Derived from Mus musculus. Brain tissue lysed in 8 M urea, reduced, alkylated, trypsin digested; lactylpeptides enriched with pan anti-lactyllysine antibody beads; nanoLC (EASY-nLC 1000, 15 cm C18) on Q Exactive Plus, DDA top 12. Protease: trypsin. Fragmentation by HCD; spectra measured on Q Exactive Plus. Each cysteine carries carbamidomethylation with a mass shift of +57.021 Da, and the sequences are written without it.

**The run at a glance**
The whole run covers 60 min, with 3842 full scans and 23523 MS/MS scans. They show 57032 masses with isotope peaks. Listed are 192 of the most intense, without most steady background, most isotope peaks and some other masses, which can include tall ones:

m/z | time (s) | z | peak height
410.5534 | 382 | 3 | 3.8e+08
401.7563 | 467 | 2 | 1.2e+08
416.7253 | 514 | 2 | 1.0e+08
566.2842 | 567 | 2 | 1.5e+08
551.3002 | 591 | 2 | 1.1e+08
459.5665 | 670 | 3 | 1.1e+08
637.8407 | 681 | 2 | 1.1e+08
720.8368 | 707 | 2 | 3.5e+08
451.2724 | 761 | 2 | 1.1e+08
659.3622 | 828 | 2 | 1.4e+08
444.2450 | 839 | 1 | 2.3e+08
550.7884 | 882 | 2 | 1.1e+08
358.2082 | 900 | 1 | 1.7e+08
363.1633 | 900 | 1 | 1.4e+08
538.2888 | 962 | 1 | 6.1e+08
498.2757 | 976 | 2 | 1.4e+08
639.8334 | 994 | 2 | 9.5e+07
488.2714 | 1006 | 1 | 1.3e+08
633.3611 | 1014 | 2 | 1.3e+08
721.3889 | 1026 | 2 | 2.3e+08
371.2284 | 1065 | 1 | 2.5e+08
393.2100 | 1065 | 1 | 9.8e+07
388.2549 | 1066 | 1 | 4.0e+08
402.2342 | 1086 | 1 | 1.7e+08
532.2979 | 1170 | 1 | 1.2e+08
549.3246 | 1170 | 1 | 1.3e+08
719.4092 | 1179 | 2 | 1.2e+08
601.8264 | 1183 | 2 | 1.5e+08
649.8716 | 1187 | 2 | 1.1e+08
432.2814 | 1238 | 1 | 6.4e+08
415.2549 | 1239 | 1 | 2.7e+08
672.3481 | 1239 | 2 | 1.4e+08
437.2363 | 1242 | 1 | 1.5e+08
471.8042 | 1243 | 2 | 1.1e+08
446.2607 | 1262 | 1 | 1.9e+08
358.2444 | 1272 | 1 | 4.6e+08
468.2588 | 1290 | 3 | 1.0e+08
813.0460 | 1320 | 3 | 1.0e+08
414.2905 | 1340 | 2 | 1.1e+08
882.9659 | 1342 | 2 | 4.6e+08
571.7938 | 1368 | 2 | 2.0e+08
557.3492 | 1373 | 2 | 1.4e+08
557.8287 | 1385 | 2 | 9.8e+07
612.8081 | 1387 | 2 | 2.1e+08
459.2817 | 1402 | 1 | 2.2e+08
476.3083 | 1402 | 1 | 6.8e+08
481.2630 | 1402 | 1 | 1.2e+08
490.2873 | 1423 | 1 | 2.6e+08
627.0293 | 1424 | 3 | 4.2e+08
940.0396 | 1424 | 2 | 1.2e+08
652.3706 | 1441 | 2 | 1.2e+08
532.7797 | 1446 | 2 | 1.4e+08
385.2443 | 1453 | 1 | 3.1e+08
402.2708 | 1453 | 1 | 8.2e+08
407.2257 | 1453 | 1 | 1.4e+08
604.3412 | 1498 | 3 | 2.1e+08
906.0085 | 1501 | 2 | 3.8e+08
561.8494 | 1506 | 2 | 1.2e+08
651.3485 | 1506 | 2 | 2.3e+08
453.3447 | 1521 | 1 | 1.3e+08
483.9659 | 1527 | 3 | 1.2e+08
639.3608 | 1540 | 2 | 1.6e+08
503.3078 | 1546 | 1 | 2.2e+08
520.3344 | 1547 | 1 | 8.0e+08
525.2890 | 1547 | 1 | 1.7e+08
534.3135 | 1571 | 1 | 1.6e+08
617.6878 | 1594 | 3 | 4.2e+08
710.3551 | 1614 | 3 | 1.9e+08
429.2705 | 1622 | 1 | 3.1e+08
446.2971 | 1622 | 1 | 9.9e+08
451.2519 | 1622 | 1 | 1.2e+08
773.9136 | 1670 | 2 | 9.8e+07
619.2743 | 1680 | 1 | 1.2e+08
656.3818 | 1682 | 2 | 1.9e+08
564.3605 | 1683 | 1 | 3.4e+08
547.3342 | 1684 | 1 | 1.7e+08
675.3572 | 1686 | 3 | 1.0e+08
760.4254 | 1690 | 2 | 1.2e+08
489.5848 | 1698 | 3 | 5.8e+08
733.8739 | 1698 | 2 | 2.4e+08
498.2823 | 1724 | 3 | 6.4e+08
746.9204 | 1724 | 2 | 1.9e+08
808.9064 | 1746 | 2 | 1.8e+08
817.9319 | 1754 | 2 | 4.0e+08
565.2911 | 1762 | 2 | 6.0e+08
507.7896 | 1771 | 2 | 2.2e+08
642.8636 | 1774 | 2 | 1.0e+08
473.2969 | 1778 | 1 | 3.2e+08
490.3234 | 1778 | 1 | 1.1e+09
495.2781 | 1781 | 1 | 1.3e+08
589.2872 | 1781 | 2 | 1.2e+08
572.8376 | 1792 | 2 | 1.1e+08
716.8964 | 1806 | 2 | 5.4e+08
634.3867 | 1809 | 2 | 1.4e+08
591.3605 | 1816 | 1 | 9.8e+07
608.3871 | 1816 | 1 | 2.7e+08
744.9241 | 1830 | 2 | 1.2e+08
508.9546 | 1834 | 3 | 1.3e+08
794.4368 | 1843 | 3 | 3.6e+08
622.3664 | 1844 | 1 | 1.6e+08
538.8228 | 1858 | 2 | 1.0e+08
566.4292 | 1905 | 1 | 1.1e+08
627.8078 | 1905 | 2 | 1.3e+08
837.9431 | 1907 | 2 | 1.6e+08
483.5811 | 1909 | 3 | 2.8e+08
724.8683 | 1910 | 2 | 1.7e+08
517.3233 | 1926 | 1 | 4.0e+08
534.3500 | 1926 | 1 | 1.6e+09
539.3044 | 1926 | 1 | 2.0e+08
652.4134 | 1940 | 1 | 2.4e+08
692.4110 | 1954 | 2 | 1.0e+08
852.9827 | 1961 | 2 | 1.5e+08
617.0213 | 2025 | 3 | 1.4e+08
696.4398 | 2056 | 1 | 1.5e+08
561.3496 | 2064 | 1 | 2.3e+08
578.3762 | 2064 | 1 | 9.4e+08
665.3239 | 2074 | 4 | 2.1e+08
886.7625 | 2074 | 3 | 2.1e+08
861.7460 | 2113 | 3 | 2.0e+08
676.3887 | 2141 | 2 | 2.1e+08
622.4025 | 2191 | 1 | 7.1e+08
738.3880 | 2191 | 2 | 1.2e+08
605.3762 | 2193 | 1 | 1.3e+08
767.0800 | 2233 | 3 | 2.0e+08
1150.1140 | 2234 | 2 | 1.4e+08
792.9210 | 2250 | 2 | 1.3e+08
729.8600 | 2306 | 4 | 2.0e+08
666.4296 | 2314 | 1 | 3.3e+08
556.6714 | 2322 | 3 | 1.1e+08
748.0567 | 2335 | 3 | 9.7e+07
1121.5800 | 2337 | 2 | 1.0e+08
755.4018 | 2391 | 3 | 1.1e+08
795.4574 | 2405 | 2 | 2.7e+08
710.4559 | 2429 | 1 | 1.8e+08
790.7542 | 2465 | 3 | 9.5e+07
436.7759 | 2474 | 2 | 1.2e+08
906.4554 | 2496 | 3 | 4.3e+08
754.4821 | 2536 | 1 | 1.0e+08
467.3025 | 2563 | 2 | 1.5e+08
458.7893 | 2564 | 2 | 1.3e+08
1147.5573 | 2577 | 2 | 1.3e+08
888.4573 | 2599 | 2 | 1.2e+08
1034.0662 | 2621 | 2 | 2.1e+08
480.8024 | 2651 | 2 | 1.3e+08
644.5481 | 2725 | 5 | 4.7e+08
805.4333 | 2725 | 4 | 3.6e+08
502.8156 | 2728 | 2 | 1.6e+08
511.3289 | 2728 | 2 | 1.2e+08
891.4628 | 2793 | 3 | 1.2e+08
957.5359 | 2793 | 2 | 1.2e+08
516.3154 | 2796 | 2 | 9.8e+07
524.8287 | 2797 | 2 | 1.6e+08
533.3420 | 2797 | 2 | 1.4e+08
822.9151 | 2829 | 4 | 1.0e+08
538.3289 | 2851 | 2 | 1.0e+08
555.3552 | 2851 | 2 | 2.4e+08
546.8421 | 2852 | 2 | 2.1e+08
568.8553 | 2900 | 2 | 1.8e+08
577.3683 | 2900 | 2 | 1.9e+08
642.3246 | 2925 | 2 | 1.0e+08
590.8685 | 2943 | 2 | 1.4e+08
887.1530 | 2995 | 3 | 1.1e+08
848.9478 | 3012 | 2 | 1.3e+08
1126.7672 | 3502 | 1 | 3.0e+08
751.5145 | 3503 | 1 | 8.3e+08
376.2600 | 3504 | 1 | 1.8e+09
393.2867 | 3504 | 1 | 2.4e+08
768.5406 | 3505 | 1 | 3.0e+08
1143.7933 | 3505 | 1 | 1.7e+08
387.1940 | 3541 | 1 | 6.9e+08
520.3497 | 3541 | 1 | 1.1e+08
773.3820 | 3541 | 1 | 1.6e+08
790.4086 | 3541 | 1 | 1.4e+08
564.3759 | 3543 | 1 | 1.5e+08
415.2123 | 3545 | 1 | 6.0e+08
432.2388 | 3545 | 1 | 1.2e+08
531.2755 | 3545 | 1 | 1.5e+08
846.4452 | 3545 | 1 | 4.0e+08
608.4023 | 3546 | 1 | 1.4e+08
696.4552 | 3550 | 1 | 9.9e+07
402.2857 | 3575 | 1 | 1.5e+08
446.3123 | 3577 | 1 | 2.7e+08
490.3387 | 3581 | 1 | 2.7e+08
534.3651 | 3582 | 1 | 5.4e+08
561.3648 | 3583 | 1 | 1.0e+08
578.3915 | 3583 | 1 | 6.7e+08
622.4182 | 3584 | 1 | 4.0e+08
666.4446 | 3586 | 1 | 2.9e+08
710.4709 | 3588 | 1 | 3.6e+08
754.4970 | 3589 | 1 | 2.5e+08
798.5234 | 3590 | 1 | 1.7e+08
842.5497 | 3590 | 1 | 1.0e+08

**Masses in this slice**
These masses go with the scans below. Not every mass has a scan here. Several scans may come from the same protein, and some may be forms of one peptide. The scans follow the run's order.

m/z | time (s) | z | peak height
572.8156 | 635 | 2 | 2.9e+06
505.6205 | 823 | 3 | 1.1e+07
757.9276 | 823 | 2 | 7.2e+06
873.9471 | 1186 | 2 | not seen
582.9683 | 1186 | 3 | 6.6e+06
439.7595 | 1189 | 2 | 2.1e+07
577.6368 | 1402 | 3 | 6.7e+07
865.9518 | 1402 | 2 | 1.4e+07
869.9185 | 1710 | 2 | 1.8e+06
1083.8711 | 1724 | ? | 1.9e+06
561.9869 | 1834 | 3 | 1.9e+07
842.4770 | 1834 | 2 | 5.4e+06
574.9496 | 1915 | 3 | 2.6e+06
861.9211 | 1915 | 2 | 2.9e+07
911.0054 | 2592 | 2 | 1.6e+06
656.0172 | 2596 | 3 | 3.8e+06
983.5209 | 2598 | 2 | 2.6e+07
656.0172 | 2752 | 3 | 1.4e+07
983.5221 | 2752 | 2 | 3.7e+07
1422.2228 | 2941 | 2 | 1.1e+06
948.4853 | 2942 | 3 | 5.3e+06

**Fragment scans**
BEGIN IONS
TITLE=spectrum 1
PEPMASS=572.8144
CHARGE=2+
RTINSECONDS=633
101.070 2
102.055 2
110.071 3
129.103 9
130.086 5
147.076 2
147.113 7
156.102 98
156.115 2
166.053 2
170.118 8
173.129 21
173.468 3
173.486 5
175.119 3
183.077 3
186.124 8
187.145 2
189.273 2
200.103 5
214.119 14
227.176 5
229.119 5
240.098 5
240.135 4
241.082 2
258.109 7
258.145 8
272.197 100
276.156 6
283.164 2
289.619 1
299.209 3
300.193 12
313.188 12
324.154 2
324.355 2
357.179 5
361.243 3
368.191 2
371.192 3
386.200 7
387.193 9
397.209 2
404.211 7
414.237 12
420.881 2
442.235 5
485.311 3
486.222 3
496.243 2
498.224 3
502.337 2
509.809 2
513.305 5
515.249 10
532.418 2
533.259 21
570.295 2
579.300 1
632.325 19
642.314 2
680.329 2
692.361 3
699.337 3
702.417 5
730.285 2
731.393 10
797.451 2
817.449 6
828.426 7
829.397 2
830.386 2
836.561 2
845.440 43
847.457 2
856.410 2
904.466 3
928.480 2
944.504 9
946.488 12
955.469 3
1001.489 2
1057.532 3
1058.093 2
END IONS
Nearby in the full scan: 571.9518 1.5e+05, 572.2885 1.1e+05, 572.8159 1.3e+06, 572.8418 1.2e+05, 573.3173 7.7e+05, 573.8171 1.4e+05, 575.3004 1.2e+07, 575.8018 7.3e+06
Proposed peptide: K(lac)VNVVEQEK - fair, 75%
Protein: Alpha-enolase (Eno1, P17182), if the peptide is right
Fragment matches:
272.197	a2
845.440	y7
173.129	a1
533.259	y4
632.325	y5
214.119	internal VN
313.188	internal VNV
300.193	b2
414.237	b3
515.249	y4-H2O
731.393	y6
944.504	y8
129.103	y1-H2O
387.193	y3-NH3
186.124	internal VN-CO
258.145	y2-H2O
404.211	y3
147.113	y1
386.200	y3-H2O
258.109	internal EQ
276.156	y2
357.179	internal VEQ
513.305	b4
240.098	internal EQ-H2O
229.119	internal VE
130.086	y1-NH3
486.222	internal VEQE
485.311	a4
283.164	b2-NH3
102.055	immonium E
397.209	b3-NH3
101.070	immonium Q

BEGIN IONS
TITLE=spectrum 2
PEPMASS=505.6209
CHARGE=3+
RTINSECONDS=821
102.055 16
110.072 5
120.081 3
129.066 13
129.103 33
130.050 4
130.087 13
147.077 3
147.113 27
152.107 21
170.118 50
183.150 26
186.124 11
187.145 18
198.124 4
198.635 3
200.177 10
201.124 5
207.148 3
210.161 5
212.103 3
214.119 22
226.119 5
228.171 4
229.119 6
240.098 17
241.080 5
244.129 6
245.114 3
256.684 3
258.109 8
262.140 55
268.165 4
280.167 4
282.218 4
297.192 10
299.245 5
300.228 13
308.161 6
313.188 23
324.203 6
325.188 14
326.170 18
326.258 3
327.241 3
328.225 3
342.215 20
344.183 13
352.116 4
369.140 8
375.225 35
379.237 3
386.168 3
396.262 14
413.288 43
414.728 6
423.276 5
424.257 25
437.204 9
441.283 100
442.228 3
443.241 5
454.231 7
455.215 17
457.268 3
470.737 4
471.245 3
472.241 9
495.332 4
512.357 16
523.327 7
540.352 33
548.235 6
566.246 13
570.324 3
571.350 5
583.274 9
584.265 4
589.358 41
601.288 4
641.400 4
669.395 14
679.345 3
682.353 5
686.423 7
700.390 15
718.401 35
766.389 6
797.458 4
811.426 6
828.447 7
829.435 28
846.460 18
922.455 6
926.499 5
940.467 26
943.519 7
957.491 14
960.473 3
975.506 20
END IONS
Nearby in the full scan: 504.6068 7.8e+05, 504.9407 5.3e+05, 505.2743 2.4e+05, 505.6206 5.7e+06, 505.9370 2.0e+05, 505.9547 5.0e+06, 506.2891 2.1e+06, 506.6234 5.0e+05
Proposed peptide: KVNVVEQEK(hib)IDK - good, 90%
Protein: Alpha-enolase (Eno1, P17182)
Fragment matches:
441.283	b4
262.140	y2
413.288	a4
589.358	y4
718.401	y5
375.225	y3
540.352	b5
129.103	y1-H2O
829.435	y6-NH3
147.113	y1
424.257	b4-NH3
313.188	internal VNV
214.119	internal VN
975.506	y7
342.215	b3
326.170	internal EK(hib)-H2O
846.460	y6
240.098	internal EQ-H2O
512.357	a5
102.055	immonium E
700.390	y5-H2O
669.395	b6
325.188	b3-NH3
957.491	y7-H2O
344.183	internal EK(hib)
300.228	internal K(hib)I-CO
130.087	y1-NH3
186.124	internal VN-CO
200.177	a2
472.241	internal QEK(hib)
258.109	internal EQ
454.231	internal QEK(hib)-H2O
828.447	y6-H2O
523.327	b5-NH3
414.728	y6-H2O^2+
324.203	b3-H2O
229.119	internal VE
244.129	y2-H2O
926.499	b8
201.124	internal VE-CO
210.161	b2-H2O
571.350	y4-H2O
423.276	b4-H2O
228.171	b2
641.400	a6
601.288	internal EQEK(hib)
797.458	b7
328.225	internal K(hib)I
245.114	y2-NH3
457.268	internal EK(hib)I
442.228	internal NVVE

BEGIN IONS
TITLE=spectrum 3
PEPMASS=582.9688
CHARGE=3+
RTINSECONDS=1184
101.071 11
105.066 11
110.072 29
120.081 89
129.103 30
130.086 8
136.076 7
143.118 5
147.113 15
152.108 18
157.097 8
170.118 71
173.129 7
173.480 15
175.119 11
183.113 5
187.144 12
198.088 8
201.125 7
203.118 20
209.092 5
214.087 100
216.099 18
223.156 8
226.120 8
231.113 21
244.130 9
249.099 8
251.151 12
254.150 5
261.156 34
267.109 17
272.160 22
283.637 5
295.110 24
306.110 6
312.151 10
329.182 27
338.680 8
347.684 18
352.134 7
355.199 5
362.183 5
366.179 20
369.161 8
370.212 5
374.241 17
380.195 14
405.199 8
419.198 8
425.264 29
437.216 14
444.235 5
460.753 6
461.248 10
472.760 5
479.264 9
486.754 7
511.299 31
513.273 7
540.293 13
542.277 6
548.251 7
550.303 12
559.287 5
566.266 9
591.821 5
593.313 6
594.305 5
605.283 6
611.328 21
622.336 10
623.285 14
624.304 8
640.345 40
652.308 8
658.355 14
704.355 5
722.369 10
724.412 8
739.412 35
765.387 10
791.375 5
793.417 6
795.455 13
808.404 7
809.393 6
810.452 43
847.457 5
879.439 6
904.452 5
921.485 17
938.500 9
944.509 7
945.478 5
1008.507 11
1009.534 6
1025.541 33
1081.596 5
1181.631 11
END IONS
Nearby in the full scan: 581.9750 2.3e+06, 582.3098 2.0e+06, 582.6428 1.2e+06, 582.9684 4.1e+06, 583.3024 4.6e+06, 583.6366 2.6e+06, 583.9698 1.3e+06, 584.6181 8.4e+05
Proposed peptide: FM(ox)GK(hib)GVSQAVEHINK - good, 85%
Protein: Alpha-enolase (Eno1, P17182)
Fragment matches:
120.081	immonium F
810.452	y7
640.345	y5
739.412	y6
261.156	y2
1025.541	y9
511.299	y4
129.103	y1-H2O
110.072	immonium H
329.182	internal GK(hib)G
295.110	b2
272.160	internal GK(hib)
231.113	b2-CH4SO
366.179	internal VEH
216.099	internal SQ
374.241	y3
921.485	y8-NH3
267.109	internal EH
147.113	y1
658.355	b6-CH4SO
380.195	internal EHI
623.285	b5
437.216	internal AVEH
251.151	internal HI
1008.507	y9-NH3
1181.631	y11
101.071	immonium Q
622.336	y5-H2O
312.151	b5^2+
461.248	y8-NH3^2+
479.264	internal VEHI
244.130	y2-NH3
566.266	b4
938.500	y8
130.086	y1-NH3
419.198	internal M(ox)GK(hib)
223.156	internal HI-CO
198.088	internal SQ-H2O
405.199	b7^2+
249.099	internal EH-H2O
157.097	internal GV
352.134	b3
548.251	b4-H2O
513.273	y9^2+
809.393	b7
460.753	y8-H2O^2+
793.417	y7-NH3
605.283	b5-H2O
362.183	internal EHI-H2O
791.375	b7-H2O
559.287	b5-CH4SO
370.212	y6^2+
704.355	b6-H2O
283.637	b4^2+

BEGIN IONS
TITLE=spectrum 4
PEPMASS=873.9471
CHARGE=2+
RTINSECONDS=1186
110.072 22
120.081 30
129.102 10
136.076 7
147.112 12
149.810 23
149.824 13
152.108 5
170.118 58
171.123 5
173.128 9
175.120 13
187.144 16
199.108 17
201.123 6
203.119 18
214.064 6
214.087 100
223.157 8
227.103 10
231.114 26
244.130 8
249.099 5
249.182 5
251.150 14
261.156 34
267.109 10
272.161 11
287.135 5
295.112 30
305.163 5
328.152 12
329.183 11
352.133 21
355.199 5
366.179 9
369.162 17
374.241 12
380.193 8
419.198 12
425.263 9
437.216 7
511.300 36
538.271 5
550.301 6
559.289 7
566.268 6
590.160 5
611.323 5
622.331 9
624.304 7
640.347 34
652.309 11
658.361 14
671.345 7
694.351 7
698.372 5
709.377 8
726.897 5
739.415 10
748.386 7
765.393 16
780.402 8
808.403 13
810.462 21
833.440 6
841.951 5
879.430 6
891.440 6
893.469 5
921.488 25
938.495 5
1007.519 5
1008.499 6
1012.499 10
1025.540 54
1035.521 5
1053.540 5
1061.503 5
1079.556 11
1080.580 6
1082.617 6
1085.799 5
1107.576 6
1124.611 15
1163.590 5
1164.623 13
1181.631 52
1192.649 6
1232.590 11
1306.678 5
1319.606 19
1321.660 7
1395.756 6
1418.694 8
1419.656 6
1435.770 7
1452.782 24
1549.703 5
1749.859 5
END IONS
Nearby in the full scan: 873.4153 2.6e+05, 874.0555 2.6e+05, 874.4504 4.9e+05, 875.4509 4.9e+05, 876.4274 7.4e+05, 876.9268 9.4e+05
Same neutral mass as scan 3, at another charge and at about the same time. The peaks in common include scan 3's y1, y2, y3, y4, y5, y6, y9 and y11.
Proposed peptide: FM(ox)GK(hib)GVSQAVEHINK - good, 90%
Protein: Alpha-enolase (Eno1, P17182)
Fragment matches:
1025.540	y9
1181.631	y11
511.300	y4
640.347	y5
261.156	y2
295.112	b2
120.081	immonium F
231.114	b2-CH4SO
921.488	y8-NH3
1452.782	y13
110.072	immonium H
352.133	b3
1124.611	y10
658.361	b6-CH4SO
419.198	internal M(ox)GK(hib)
374.241	y3
147.112	y1
329.183	internal GK(hib)G
739.415	y6
129.102	y1-H2O
622.331	y5-H2O
366.179	internal VEH
380.193	internal EHI
244.130	y2-NH3
559.289	b5-CH4SO
437.216	internal AVEH
1435.770	y13-NH3
566.268	b4
1395.756	y12
1107.576	y10-NH3
287.135	internal SQA
538.271	a4
1007.519	y9-H2O
726.897	y13^2+
841.951	prec-CH4SO^2+

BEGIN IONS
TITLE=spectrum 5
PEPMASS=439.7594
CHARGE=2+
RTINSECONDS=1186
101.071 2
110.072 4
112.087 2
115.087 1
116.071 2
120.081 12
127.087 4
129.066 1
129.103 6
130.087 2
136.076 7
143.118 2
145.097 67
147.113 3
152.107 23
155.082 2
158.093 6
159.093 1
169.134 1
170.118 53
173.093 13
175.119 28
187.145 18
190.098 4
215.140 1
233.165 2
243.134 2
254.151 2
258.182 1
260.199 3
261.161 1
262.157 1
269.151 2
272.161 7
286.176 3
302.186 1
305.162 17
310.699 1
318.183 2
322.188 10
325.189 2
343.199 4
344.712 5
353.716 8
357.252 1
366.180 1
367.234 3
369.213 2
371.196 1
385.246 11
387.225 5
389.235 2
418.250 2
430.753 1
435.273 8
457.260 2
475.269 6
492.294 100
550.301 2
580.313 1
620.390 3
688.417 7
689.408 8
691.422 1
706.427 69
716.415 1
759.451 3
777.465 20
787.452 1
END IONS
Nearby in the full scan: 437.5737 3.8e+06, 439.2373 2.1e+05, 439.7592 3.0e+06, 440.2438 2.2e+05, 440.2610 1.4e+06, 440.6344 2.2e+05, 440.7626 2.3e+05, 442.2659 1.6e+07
Proposed peptide: TAK(hib)GLFR - good, 90%
Protein: Alpha-enolase (Eno1, P17182) (or a close relative)
Fragment matches:
492.294	y4
706.427	y5
145.097	a2
175.119	y1
777.465	y6
305.162	y2-NH3
173.093	b2
120.081	immonium F
385.246	internal K(hib)GL
322.188	y2
435.273	y3
353.716	y5^2+
272.161	internal K(hib)G
475.269	y4-NH3
158.093	y1-NH3
387.225	b3
343.199	internal AK(hib)G
286.176	internal AK(hib)
369.213	b3-H2O
112.087	immonium R-NH3
233.165	internal LF-CO
155.082	b2-H2O
418.250	y3-NH3
318.183	internal GLF
389.235	y6^2+
261.161	internal LF
258.182	internal AK(hib)-CO
430.753	prec-H2O^2+

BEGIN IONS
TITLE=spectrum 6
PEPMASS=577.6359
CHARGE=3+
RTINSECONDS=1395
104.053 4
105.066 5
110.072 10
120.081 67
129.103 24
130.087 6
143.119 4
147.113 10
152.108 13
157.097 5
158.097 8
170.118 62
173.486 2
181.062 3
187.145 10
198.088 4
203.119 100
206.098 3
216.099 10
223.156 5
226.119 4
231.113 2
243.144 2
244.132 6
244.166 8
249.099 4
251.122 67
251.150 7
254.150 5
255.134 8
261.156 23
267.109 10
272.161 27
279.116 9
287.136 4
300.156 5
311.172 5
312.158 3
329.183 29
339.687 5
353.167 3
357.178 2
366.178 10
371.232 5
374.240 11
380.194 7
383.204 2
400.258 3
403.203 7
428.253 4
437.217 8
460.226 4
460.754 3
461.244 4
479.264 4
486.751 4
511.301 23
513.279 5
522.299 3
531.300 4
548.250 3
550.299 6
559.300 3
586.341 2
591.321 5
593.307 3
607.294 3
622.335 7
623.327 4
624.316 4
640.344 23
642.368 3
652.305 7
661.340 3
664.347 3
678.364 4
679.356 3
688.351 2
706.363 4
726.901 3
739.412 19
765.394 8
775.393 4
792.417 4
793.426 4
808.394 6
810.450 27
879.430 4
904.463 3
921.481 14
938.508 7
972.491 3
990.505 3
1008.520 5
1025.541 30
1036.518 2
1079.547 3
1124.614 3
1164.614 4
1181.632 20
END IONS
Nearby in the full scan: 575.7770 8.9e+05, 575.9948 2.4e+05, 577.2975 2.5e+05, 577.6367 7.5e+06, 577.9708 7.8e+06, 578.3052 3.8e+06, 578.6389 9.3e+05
Against scan 4, this peptide measures about 15.99 Da lighter. The peaks in common include that scan's y3, y4, y5, y6, y9, y10, y11 and y13^2+. Moved by the same mass: scan 4's b2 to 279.116.
Proposed peptide: FMGK(hib)GVSQAVEHINK - good, 85%
Protein: Alpha-enolase (Eno1, P17182)
Fragment matches:
251.122	a2
120.081	immonium F
1025.541	y9
329.183	internal GK(hib)G
810.450	y7
272.161	internal GK(hib)
129.103	y1-H2O
261.156	y2
511.301	y4
640.344	y5
1181.632	y11
739.412	y6
921.481	y8-NH3
374.240	y3
267.109	internal EH
110.072	immonium H
216.099	internal SQ
366.178	internal VEH
147.113	y1
279.116	b2
437.217	internal AVEH
244.166	internal GK(hib)-CO
622.335	y5-H2O
380.194	internal EHI
403.203	internal MGK(hib)
251.150	internal HI
938.508	y8
244.132	y2-NH3
130.087	y1-NH3
300.156	internal AVE
591.321	y11^2+
157.097	internal GV
223.156	internal HI-CO
513.279	y9^2+
371.232	internal K(hib)GV
1008.520	y9-NH3
287.136	internal SQA
461.244	y8-NH3^2+
706.363	b6
479.264	internal VEHI
793.426	y7-NH3
104.053	immonium M
428.253	internal GK(hib)GV
792.417	y14^2+
249.099	internal EH-H2O
460.226	internal MGK(hib)G
198.088	internal SQ-H2O
678.364	a6
1164.614	y11-NH3
460.754	y8-H2O^2+
607.294	b5
1124.614	y10
312.158	y5-NH3^2+
726.901	y13^2+
243.144	y2-H2O
688.351	b6-H2O

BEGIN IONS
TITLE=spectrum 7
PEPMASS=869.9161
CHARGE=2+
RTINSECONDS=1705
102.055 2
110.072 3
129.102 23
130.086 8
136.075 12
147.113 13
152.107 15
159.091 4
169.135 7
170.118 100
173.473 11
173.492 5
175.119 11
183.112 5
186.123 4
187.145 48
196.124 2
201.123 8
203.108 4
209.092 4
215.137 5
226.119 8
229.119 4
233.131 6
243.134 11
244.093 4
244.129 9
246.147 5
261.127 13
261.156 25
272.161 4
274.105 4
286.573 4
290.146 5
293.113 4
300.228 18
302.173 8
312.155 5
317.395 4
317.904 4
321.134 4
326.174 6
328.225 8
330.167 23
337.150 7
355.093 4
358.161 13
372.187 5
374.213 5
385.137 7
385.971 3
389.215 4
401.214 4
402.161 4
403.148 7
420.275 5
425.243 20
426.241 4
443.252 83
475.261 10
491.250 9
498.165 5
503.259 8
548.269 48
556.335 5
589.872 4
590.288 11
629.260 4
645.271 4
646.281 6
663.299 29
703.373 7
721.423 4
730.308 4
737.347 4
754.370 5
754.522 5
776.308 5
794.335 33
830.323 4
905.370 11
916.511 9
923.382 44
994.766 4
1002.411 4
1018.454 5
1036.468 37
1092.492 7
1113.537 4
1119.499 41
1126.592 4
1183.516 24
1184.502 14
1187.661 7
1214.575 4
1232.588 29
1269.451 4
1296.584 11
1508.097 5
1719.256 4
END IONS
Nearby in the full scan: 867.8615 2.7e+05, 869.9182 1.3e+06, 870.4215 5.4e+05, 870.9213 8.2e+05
Proposed peptide: IDK(hib)LM(ox)IEMDGTENK - good, 90%
Protein: Alpha-enolase (Eno1, P17182)
Fragment matches:
443.252	b3
548.269	y5
923.382	y8
1119.499	y10-CH4SO
1036.468	y9
794.335	y7
663.299	y6
1232.588	y11-CH4SO
261.156	y2
1183.516	y10
129.102	y1-H2O
425.243	b3-H2O
147.113	y1
1296.584	y11
590.288	internal DK(hib)LM(ox)
905.370	y8-H2O
475.261	internal K(hib)LM(ox)
244.129	y2-NH3
491.250	y4
130.086	y1-NH3
201.123	a2
403.148	internal DGTE
703.373	b5
556.335	b4
372.187	y3-H2O
374.213	internal LM(ox)I
1018.454	y9-H2O
402.161	internal GTEN
274.105	internal DGT
229.119	b2
102.055	immonium E

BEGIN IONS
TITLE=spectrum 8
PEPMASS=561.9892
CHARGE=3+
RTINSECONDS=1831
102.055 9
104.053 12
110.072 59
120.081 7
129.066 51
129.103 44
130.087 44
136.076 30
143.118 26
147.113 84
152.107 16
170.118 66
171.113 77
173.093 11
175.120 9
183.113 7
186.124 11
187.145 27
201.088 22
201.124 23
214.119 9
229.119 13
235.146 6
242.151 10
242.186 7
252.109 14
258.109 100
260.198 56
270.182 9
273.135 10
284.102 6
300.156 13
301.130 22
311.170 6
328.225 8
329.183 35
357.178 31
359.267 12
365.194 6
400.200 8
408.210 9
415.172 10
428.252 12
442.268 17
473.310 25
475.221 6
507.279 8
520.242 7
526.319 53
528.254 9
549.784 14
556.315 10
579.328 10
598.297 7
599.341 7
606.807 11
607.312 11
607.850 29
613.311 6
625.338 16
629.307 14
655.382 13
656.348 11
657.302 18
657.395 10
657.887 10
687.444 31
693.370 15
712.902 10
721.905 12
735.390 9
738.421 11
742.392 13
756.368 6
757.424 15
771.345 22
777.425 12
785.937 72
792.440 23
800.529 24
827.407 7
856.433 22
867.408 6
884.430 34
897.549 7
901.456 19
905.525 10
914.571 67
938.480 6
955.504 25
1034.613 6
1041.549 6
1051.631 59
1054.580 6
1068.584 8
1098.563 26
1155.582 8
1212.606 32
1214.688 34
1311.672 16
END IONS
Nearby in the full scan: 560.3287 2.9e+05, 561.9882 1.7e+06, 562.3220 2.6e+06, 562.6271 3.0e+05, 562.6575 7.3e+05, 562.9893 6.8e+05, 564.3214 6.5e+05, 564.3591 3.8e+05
Proposed peptide: IGAEVYHNLK(hib)NVIK - good, 90%
Protein: Alpha-enolase (Eno1, P17182)
Fragment matches:
258.109	internal GAE
147.113	y1
171.113	b2
785.937	y13^2+
914.571	y7
110.072	immonium H
1051.631	y8
260.198	y2
526.319	y8^2+
129.066	internal GA
130.087	y1-NH3
129.103	y1-H2O
329.183	internal K(hib)N
884.430	b8
1214.688	y9
357.178	internal GAEV
687.444	y5
136.076	immonium Y
607.850	y9^2+
143.118	a2
473.310	y4
800.529	y6
201.124	internal EV-CO
301.130	internal YH
856.433	a8
201.088	internal AE
442.268	internal NLK(hib)
757.424	y12^2+
252.109	internal HN
229.119	internal EV
300.156	internal AEV
777.425	y13-NH3^2+
721.905	y11^2+
359.267	y3
428.252	internal K(hib)NV
186.124	internal NV-CO
173.093	internal AE-CO
579.328	internal HNLK(hib)
556.315	prec-NH3^3+
242.151	b3
415.172	internal YHN
273.135	internal YH-CO
712.902	y11-H2O^2+
214.119	internal NV
102.055	immonium E
328.225	internal LK(hib)
400.200	internal VYH
242.186	y2-H2O
897.549	y7-NH3
599.341	y9-NH3^2+
1034.613	y8-NH3
365.194	internal HNL
867.408	b8-NH3

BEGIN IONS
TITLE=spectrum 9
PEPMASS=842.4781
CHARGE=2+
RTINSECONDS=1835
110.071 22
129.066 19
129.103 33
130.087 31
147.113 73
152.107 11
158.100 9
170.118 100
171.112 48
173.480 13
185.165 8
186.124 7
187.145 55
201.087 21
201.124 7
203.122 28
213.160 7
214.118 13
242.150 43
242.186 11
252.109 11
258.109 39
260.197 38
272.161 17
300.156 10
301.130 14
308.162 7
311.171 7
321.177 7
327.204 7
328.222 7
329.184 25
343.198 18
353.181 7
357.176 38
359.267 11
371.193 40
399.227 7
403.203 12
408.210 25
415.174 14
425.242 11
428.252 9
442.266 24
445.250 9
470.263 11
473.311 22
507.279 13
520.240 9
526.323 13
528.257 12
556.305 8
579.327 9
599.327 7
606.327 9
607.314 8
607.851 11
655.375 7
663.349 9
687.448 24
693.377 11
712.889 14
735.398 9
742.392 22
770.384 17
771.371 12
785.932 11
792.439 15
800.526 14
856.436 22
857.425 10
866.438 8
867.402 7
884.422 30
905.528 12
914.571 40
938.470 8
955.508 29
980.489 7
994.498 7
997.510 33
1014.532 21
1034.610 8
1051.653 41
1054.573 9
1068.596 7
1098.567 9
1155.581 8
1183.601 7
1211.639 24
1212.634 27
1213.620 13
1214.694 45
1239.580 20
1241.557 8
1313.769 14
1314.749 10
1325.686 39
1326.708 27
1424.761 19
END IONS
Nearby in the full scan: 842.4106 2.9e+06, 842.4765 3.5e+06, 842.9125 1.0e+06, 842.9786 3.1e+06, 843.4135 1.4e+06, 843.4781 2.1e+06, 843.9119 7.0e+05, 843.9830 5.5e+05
The same neutral mass as scan 8, at another charge and at about the same time. Recurring here: that scan's y4, y5, y6, y7, y8^2+, y9, y9^2+ and y13^2+.
Proposed peptide: IGAEVYHNLK(hib)NVIK - good, 90%
Protein: Alpha-enolase (Eno1, P17182)
Fragment matches:
147.113	y1
171.112	b2
1214.694	y9
242.150	b3
914.571	y7
371.193	b4
1325.686	b11
258.109	internal GAE
357.176	internal GAEV
260.197	y2
997.510	b9
129.103	y1-H2O
130.087	y1-NH3
884.422	b8
1212.634	b10 M+1
329.184	internal K(hib)N
442.266	a5
687.448	y5
1211.639	b10
856.436	a8
110.071	immonium H
742.392	a7
473.311	y4
201.087	internal AE
1424.761	b12
129.066	internal GA
343.198	a4
770.384	b7
301.130	internal YH
800.526	y6
1313.769	y10
415.174	internal YHN
712.889	b12^2+
214.118	internal NV
526.323	y8^2+
528.257	internal YHNL
785.932	y13^2+
607.851	y9^2+
242.186	y2-H2O
470.263	b5
359.267	y3
252.109	internal HN
300.156	internal AEV
579.327	internal HNLK(hib)
663.349	b11^2+
606.327	b10^2+
428.252	internal K(hib)NV
185.165	internal VI-CO
1034.610	y8-NH3
213.160	internal VI
186.124	internal NV-CO
328.222	internal LK(hib)
867.402	b8-NH3
353.181	b4-H2O
327.204	internal NVI
980.489	b9-NH3

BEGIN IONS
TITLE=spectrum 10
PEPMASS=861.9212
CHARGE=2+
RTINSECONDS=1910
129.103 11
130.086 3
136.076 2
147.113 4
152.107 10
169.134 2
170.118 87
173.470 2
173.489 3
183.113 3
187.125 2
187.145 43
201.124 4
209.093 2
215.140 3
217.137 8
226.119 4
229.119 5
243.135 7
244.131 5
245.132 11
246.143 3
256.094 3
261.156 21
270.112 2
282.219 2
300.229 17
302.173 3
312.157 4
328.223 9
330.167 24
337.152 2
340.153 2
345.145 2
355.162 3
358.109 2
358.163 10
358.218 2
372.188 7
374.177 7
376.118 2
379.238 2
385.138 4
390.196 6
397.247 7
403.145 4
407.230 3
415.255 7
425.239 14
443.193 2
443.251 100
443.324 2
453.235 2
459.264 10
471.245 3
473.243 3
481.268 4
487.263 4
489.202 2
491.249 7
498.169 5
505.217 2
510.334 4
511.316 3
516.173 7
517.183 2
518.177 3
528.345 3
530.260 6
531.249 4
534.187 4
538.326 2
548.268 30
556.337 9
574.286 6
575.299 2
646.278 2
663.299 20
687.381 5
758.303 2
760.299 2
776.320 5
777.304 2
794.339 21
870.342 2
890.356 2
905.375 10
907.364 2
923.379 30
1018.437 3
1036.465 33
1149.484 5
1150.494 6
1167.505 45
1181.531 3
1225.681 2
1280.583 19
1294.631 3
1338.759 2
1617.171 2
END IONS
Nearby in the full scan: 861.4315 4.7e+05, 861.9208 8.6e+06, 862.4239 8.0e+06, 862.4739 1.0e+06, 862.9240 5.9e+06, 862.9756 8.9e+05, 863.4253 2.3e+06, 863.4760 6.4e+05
Against scan 7, this peptide measures about 15.99 Da lighter. Shared peaks include scan 7's y1, y2, y4, y5, y6, y7, y8 and y9. Shifted by that mass: scan 7's b5 to 687.381, y10 to 1167.505, y11 to 1280.583.
Proposed peptide: IDK(hib)LMIEMDGTENK - good, 90%
Protein: Alpha-enolase (Eno1, P17182)
Fragment matches:
443.251	b3
1167.505	y10
1036.465	y9
923.379	y8
548.268	y5
330.167	internal DK(hib)
794.339	y7
261.156	y2
663.299	y6
1280.583	y11
300.229	internal K(hib)L-CO
425.239	b3-H2O
129.103	y1-H2O
245.132	internal LM
459.264	internal K(hib)LM
905.375	y8-H2O
556.337	b4
328.223	internal K(hib)L
217.137	internal LM-CO
491.249	y4
415.255	a3
372.188	y3-H2O
374.177	internal MIE
243.135	internal IE
390.196	y3
1150.494	y10-NH3
530.260	y5-H2O
776.320	y7-H2O
244.131	y2-NH3
1149.484	y10-H2O
229.119	b2
687.381	b5
147.113	y1
403.145	internal DGTE
487.263	internal LMIE
201.124	a2
531.249	y5-NH3
473.243	y4-H2O
302.173	internal DK(hib)-CO
1018.437	y9-H2O
528.345	a4
215.140	internal IE-CO
130.086	y1-NH3
358.109	internal EMD-H2O
358.218	internal LMI
538.326	b4-H2O
489.202	internal IEMD
646.278	y6-NH3
505.217	internal MIEM
777.304	y7-NH3
376.118	internal EMD

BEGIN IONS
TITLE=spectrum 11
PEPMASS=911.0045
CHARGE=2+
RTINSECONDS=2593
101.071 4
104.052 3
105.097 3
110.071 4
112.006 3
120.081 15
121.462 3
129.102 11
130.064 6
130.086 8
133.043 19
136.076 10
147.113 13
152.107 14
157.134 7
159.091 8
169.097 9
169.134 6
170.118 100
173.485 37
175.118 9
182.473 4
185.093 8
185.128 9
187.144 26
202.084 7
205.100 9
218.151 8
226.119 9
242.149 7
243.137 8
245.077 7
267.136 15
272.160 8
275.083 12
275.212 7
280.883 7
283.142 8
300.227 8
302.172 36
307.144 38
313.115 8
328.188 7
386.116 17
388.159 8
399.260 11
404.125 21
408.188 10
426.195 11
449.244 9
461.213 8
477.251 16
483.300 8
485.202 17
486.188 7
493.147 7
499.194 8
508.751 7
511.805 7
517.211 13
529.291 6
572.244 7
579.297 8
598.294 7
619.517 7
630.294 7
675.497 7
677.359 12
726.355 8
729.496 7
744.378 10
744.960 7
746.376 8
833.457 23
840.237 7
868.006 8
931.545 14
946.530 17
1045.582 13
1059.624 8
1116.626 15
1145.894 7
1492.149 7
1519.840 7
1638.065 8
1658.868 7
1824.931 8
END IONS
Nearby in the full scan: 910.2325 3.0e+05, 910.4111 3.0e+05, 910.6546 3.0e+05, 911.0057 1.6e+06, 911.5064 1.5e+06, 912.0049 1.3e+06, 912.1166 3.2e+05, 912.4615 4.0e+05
Proposed peptide: SK(hib)FGANAILGVSLAVCK - good, 90%
Protein: Alpha-enolase (Eno1, P17182) (or a close relative)
Fragment matches:
307.144	y2
302.172	b2
833.457	y8
133.043	immonium C(cam)
946.530	y9
477.251	y4
120.081	immonium F
1045.582	b10
147.113	y1
677.359	y6
129.102	y1-H2O
744.378	b7-H2O
449.244	b3
1059.624	y10
272.160	internal SLA
130.086	y1-NH3
1519.840	y15

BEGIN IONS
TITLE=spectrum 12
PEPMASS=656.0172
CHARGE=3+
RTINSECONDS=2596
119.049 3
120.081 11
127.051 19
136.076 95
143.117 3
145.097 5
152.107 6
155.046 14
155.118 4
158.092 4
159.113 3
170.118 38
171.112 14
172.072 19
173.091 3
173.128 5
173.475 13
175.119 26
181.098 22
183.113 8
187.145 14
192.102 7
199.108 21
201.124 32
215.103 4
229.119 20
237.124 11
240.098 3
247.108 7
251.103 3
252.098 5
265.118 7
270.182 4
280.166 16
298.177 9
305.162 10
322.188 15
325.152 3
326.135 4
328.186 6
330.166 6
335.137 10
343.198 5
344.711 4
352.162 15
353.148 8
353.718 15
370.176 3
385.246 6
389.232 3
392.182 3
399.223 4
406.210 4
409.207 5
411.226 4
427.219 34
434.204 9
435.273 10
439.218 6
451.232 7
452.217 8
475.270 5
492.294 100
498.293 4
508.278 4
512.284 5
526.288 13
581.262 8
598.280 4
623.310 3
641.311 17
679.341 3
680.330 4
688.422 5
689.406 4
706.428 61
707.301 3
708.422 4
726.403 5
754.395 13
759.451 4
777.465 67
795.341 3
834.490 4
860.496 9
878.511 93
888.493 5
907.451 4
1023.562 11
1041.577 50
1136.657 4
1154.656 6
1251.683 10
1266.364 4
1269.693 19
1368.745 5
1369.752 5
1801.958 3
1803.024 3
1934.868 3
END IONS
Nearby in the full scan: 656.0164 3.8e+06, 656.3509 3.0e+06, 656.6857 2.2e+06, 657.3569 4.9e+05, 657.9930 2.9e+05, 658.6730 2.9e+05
Against scan 5, this peptide measures about 1087.53 Da heavier. The peaks in common include that scan's y1, y2, y3, y4, y5, y5^2+, y6 and y6^2+.
Proposed peptide: GNPTVEVDLYTAK(hib)GLFR - good, 90%
Protein: Alpha-enolase (Eno1, P17182) (or a close relative)
Fragment matches:
492.294	y4
136.076	immonium Y
878.511	y7
777.465	y6
706.428	y5
1041.577	y8
427.219	internal PTVE
201.124	internal TV
175.119	y1
181.098	internal PT-H2O
199.108	internal PT
229.119	internal VE
172.072	b2
1269.693	y10
641.311	internal PTVEVD
280.166	internal PTV-H2O
352.162	b4-H2O
353.718	y5^2+
322.188	y2
155.046	b2-NH3
171.112	internal GL
526.288	internal PTVEV
237.124	internal YT-CO
1023.562	y8-H2O
120.081	immonium F
435.273	y3
1251.683	y10-H2O
305.162	y2-NH3
298.177	internal PTV
860.496	y7-H2O
581.262	b6-NH3
353.148	b4-NH3
452.217	b5-NH3
183.113	internal TV-H2O
265.118	internal YT
451.232	b5-H2O
247.108	internal YT-H2O
1154.656	y9
385.246	internal K(hib)GL
330.166	internal TVE
328.186	internal VEV
145.097	internal TA-CO
1369.752	y11 M+1
252.098	b3-NH3
173.128	internal TV-CO
512.284	y8-H2O^2+
475.270	y4-NH3
343.198	internal AK(hib)G
1368.745	y11
689.406	y5-NH3
598.280	b6
680.330	b7-NH3
215.103	internal VD
1136.657	y9-H2O
158.092	y1-NH3
907.451	b9-H2O
679.341	b7-H2O
392.182	internal DLY
370.176	b4
173.091	internal TA
143.117	internal GL-CO
389.232	y6^2+

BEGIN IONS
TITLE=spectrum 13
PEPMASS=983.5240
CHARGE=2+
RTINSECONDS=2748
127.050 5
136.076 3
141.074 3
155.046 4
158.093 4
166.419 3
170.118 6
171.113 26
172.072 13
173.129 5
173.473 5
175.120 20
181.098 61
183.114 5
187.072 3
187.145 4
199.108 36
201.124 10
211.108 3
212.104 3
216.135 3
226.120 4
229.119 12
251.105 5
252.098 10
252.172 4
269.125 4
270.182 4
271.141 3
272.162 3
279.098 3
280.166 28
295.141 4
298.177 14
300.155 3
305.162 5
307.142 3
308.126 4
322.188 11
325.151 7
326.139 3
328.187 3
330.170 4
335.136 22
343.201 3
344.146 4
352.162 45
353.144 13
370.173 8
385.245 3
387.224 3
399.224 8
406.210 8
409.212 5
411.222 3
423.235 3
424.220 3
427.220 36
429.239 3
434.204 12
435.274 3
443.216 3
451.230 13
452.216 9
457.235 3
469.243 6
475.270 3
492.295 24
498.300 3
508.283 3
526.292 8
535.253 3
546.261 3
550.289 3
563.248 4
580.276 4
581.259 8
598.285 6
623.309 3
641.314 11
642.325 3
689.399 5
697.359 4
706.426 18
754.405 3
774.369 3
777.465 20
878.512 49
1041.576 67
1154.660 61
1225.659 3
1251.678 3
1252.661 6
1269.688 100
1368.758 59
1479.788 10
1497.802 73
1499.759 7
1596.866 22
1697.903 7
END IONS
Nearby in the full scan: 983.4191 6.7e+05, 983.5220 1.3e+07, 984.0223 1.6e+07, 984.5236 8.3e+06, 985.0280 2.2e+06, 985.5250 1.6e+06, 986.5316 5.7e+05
Same neutral mass as scan 12, in a different charge state, but 3 min later. Shared peaks include scan 12's y4, y5, y6, y7, y8, y9, y10 and y11.
Proposed peptide: GNPTVEVDLYTAK(hib)GLFR - good, 90%
Protein: Alpha-enolase (Eno1, P17182) (or a close relative)
Fragment matches:
1269.688	y10
1497.802	y12
1041.576	y8
181.098	internal PT-H2O
1154.660	y9
1368.758	y11
878.512	y7
352.162	b4-H2O
427.220	internal PTVE
199.108	internal PT
280.166	internal PTV-H2O
171.113	internal GL
492.295	y4
1596.866	y13
777.465	y6
175.120	y1
706.426	y5
298.177	internal PTV
172.072	b2
451.230	b5-H2O
353.144	b4-NH3
229.119	internal VE
641.314	internal PTVEVD
322.188	y2
201.124	internal TV
252.098	b3-NH3
1479.788	y12-H2O
452.216	b5-NH3
526.292	internal PTVEV
370.173	b4
581.259	b6-NH3
1697.903	y14
598.285	b6
469.243	b5
1252.661	y10-NH3
689.399	y5-NH3
183.114	internal TV-H2O
305.162	y2-NH3
173.129	internal TV-CO
330.170	internal TVE
580.276	b6-H2O
155.046	b2-NH3
269.125	b3
697.359	b7
344.146	internal EVD
158.093	y1-NH3
211.108	internal VE-H2O
385.245	internal K(hib)GL
272.162	internal K(hib)G
443.216	internal VEVD
343.201	internal AK(hib)G
387.224	internal TAK(hib)
475.270	y4-NH3
1251.678	y10-H2O
429.239	internal TVEV
435.274	y3
328.187	internal VEV
550.289	internal YTAK(hib)
212.104	internal NP
136.076	immonium Y

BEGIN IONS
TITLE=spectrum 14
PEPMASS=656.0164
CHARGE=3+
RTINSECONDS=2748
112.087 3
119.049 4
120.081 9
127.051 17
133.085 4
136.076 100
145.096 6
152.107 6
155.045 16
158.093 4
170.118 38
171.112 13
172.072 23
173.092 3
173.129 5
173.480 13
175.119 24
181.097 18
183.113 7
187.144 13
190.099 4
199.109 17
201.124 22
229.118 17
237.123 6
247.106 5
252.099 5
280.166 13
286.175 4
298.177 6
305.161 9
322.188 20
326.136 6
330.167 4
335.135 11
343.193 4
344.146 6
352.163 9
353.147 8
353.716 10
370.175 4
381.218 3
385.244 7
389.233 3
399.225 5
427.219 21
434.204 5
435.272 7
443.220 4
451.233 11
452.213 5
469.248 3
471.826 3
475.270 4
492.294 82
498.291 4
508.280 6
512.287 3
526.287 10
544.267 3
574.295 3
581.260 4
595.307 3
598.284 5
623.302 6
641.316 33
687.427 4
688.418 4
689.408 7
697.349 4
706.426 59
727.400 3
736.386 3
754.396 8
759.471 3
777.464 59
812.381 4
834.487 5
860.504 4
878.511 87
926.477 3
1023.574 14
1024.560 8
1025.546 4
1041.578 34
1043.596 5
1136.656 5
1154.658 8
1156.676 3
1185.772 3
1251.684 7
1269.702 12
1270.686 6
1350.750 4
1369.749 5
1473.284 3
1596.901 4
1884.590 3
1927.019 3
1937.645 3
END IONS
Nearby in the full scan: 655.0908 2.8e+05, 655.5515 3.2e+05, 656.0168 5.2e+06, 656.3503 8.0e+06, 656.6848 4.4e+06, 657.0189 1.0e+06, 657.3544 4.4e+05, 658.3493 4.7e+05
Same precursor as scan 12, but 3 min later. Shared peaks include scan 12's y4, y5, y5^2+, y6, y6^2+, y7, y8 and y9.
Proposed peptide: GNPTVEVDLYTAK(hib)GLFR - good, 90%
Protein: Alpha-enolase (Eno1, P17182) (or a close relative)
Fragment matches:
136.076	immonium Y
878.511	y7
492.294	y4
777.464	y6
706.426	y5
1041.578	y8
641.316	internal PTVEVD
175.119	y1
172.072	b2
201.124	internal TV
427.219	internal PTVE
322.188	y2
181.097	internal PT-H2O
199.109	internal PT
229.118	internal VE
155.045	b2-NH3
171.112	internal GL
280.166	internal PTV-H2O
451.233	b5-H2O
353.716	y5^2+
526.287	internal PTVEV
352.163	b4-H2O
305.161	y2-NH3
120.081	immonium F
1154.658	y9
353.147	b4-NH3
385.244	internal K(hib)GL
435.272	y3
183.113	internal TV-H2O
1251.684	y10-H2O
344.146	internal EVD
326.136	internal EVD-H2O
145.096	internal TA-CO
298.177	internal PTV
598.284	b6
173.129	internal TV-CO
252.099	b3-NH3
1136.656	y9-H2O
452.213	b5-NH3
812.381	b8
475.270	y4-NH3
581.260	b6-NH3
330.167	internal TVE
370.175	b4
860.504	y7-H2O
1350.750	y11-H2O
158.093	y1-NH3
286.175	internal AK(hib)
697.349	b7
512.287	y8-H2O^2+
112.087	immonium R-NH3
173.092	internal TA
389.233	y6^2+

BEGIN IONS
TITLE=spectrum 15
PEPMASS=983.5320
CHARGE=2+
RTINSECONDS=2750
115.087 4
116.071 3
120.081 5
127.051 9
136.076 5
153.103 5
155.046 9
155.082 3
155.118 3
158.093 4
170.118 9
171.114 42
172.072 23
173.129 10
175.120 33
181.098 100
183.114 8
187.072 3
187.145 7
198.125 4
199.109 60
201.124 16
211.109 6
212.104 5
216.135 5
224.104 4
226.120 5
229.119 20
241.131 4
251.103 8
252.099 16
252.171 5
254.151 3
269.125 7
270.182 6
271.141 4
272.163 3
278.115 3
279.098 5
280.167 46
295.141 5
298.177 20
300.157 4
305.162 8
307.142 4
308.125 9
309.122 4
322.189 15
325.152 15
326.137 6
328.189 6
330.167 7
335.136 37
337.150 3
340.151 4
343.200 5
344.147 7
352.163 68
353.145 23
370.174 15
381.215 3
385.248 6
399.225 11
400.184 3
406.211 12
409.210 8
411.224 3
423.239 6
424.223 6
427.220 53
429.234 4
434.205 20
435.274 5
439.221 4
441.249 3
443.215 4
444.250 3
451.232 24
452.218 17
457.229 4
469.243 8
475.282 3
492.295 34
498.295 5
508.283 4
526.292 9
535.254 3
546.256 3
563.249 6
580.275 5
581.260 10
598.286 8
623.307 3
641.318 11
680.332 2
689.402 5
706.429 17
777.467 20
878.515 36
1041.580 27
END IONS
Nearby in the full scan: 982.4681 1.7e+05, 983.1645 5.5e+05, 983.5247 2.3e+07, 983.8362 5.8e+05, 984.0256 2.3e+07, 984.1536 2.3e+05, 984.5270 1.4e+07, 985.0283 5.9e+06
The same precursor as scan 13 and at about the same time. Shared peaks include that scan's y1, y2, y3, y4, y5, y6, y7 and y8.
Proposed peptide: GNPTVEVDLYTAK(hib)GLFR - good, 90%
Protein: Alpha-enolase (Eno1, P17182) (or a close relative)
Fragment matches:
352.163	b4-H2O
427.220	internal PTVE
280.167	internal PTV-H2O
878.515	y7
492.295	y4
175.120	y1
1041.580	y8
451.232	b5-H2O
172.072	b2
353.145	b4-NH3
298.177	internal PTV
777.467	y6
706.429	y5
452.218	b5-NH3
252.099	b3-NH3
322.189	y2
370.174	b4
641.318	internal PTVEVD
581.260	b6-NH3
526.292	internal PTVEV
155.046	b2-NH3
305.162	y2-NH3
598.286	b6
469.243	b5
269.125	b3
330.167	internal TVE
344.147	internal EVD
328.189	internal VEV
385.248	internal K(hib)GL
326.137	internal EVD-H2O
435.274	y3
689.402	y5-NH3
580.275	b6-H2O
120.081	immonium F
136.076	immonium Y
343.200	internal AK(hib)G
241.131	a3
443.215	internal VEVD
429.234	internal TVEV
158.093	y1-NH3
457.229	internal EVDL
444.250	internal TAK(hib)G
441.249	a5
680.332	b7-NH3

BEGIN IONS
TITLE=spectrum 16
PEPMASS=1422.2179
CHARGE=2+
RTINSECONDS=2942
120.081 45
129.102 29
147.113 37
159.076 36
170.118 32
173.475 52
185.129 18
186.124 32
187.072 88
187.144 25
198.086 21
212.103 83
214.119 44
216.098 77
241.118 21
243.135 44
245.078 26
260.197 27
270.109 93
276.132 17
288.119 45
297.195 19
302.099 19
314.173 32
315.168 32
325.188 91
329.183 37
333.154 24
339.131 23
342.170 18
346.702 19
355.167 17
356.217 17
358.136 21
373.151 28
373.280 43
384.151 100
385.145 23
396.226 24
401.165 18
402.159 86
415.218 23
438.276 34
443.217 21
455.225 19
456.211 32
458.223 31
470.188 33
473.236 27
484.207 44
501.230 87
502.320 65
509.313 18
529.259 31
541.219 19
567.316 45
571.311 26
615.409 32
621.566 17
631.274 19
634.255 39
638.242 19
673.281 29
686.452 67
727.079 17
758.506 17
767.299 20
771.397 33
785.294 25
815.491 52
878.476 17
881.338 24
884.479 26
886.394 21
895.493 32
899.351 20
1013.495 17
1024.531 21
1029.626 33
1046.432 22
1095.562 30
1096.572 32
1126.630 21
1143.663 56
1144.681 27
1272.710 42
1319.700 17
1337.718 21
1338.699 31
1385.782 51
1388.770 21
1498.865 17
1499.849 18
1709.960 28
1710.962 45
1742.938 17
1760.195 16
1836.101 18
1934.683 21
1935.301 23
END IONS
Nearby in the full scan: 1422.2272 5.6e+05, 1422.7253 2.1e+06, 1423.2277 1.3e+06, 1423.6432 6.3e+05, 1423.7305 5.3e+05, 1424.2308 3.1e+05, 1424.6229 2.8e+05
Proposed peptide: DATNVGDEGGFAPNILENK(hib)EALELLK - good, 90%
Protein: Alpha-enolase (Eno1, P17182)
Fragment matches:
384.151	b4-H2O
270.109	b3-H2O
325.188	internal PNI
187.072	b2
501.230	b5
402.159	b4
686.452	y6
502.320	y4
1143.663	y9
815.491	y7
1385.782	y11
567.316	internal PNILE
1710.962	y14 M+1
288.119	b3
120.081	immonium F
484.207	b5-NH3
373.280	y3
1272.710	y10
147.113	y1
159.076	a2
1029.626	y8
315.168	internal TNV
615.409	y5
314.173	internal EAL
529.259	internal NK(hib)EA
458.223	internal ENK(hib)
673.281	b7
129.102	y1-H2O
1709.960	y14
260.197	y2
473.236	a5
571.311	internal LENK(hib)
785.294	b8-NH3
396.226	internal APNI
333.154	internal GGFA
415.218	internal K(hib)EA
1126.630	y9-NH3
443.217	internal EALE
899.351	b10-NH3
541.219	b6-NH3
302.099	internal GDE
401.165	internal VGDE
356.217	internal ILE
1498.865	y12

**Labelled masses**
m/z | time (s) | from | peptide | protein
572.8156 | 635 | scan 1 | K(lac)VNVVEQEK (uncertain) | Eno1, if the peptide is right
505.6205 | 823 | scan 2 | KVNVVEQEK(hib)IDK | Eno1
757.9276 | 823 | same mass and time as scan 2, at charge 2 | KVNVVEQEK(hib)IDK | Eno1
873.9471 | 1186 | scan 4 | FM(ox)GK(hib)GVSQAVEHINK | Eno1
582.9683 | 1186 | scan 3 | FM(ox)GK(hib)GVSQAVEHINK | Eno1
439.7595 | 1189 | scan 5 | TAK(hib)GLFR | Eno1 (or a close relative)
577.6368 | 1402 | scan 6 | FMGK(hib)GVSQAVEHINK | Eno1
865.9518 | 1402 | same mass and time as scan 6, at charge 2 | FMGK(hib)GVSQAVEHINK | Eno1
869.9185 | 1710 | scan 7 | IDK(hib)LM(ox)IEMDGTENK | Eno1
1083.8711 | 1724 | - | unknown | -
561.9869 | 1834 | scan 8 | IGAEVYHNLK(hib)NVIK | Eno1
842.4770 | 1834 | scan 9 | IGAEVYHNLK(hib)NVIK | Eno1
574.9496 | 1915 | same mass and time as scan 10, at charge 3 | IDK(hib)LMIEMDGTENK | Eno1
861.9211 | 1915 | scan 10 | IDK(hib)LMIEMDGTENK | Eno1
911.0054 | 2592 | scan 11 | SK(hib)FGANAILGVSLAVCK | Eno1 (or a close relative)
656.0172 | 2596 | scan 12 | GNPTVEVDLYTAK(hib)GLFR | Eno1 (or a close relative)
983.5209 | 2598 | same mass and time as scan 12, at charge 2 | GNPTVEVDLYTAK(hib)GLFR | Eno1 (or a close relative)
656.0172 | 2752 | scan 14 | GNPTVEVDLYTAK(hib)GLFR | Eno1 (or a close relative)
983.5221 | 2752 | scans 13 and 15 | GNPTVEVDLYTAK(hib)GLFR | Eno1 (or a close relative)
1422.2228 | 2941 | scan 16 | DATNVGDEGGFAPNILENK(hib)EALELLK | Eno1
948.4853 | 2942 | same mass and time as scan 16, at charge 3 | DATNVGDEGGFAPNILENK(hib)EALELLK | Eno1

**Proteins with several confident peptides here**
- Scans 2, 3, 4, 5, 6, 7, 8, 9, 10, 11, 12, 13, 14, 15 and 16: 8 peptides of Alpha-enolase (Eno1, P17182). These scans cover residues 16-32, 57-71, 81-120, 184-197 and 203-228 of its 434 residues. 3 of the peptides could also come from a close relative. Scan 1 may belong here too.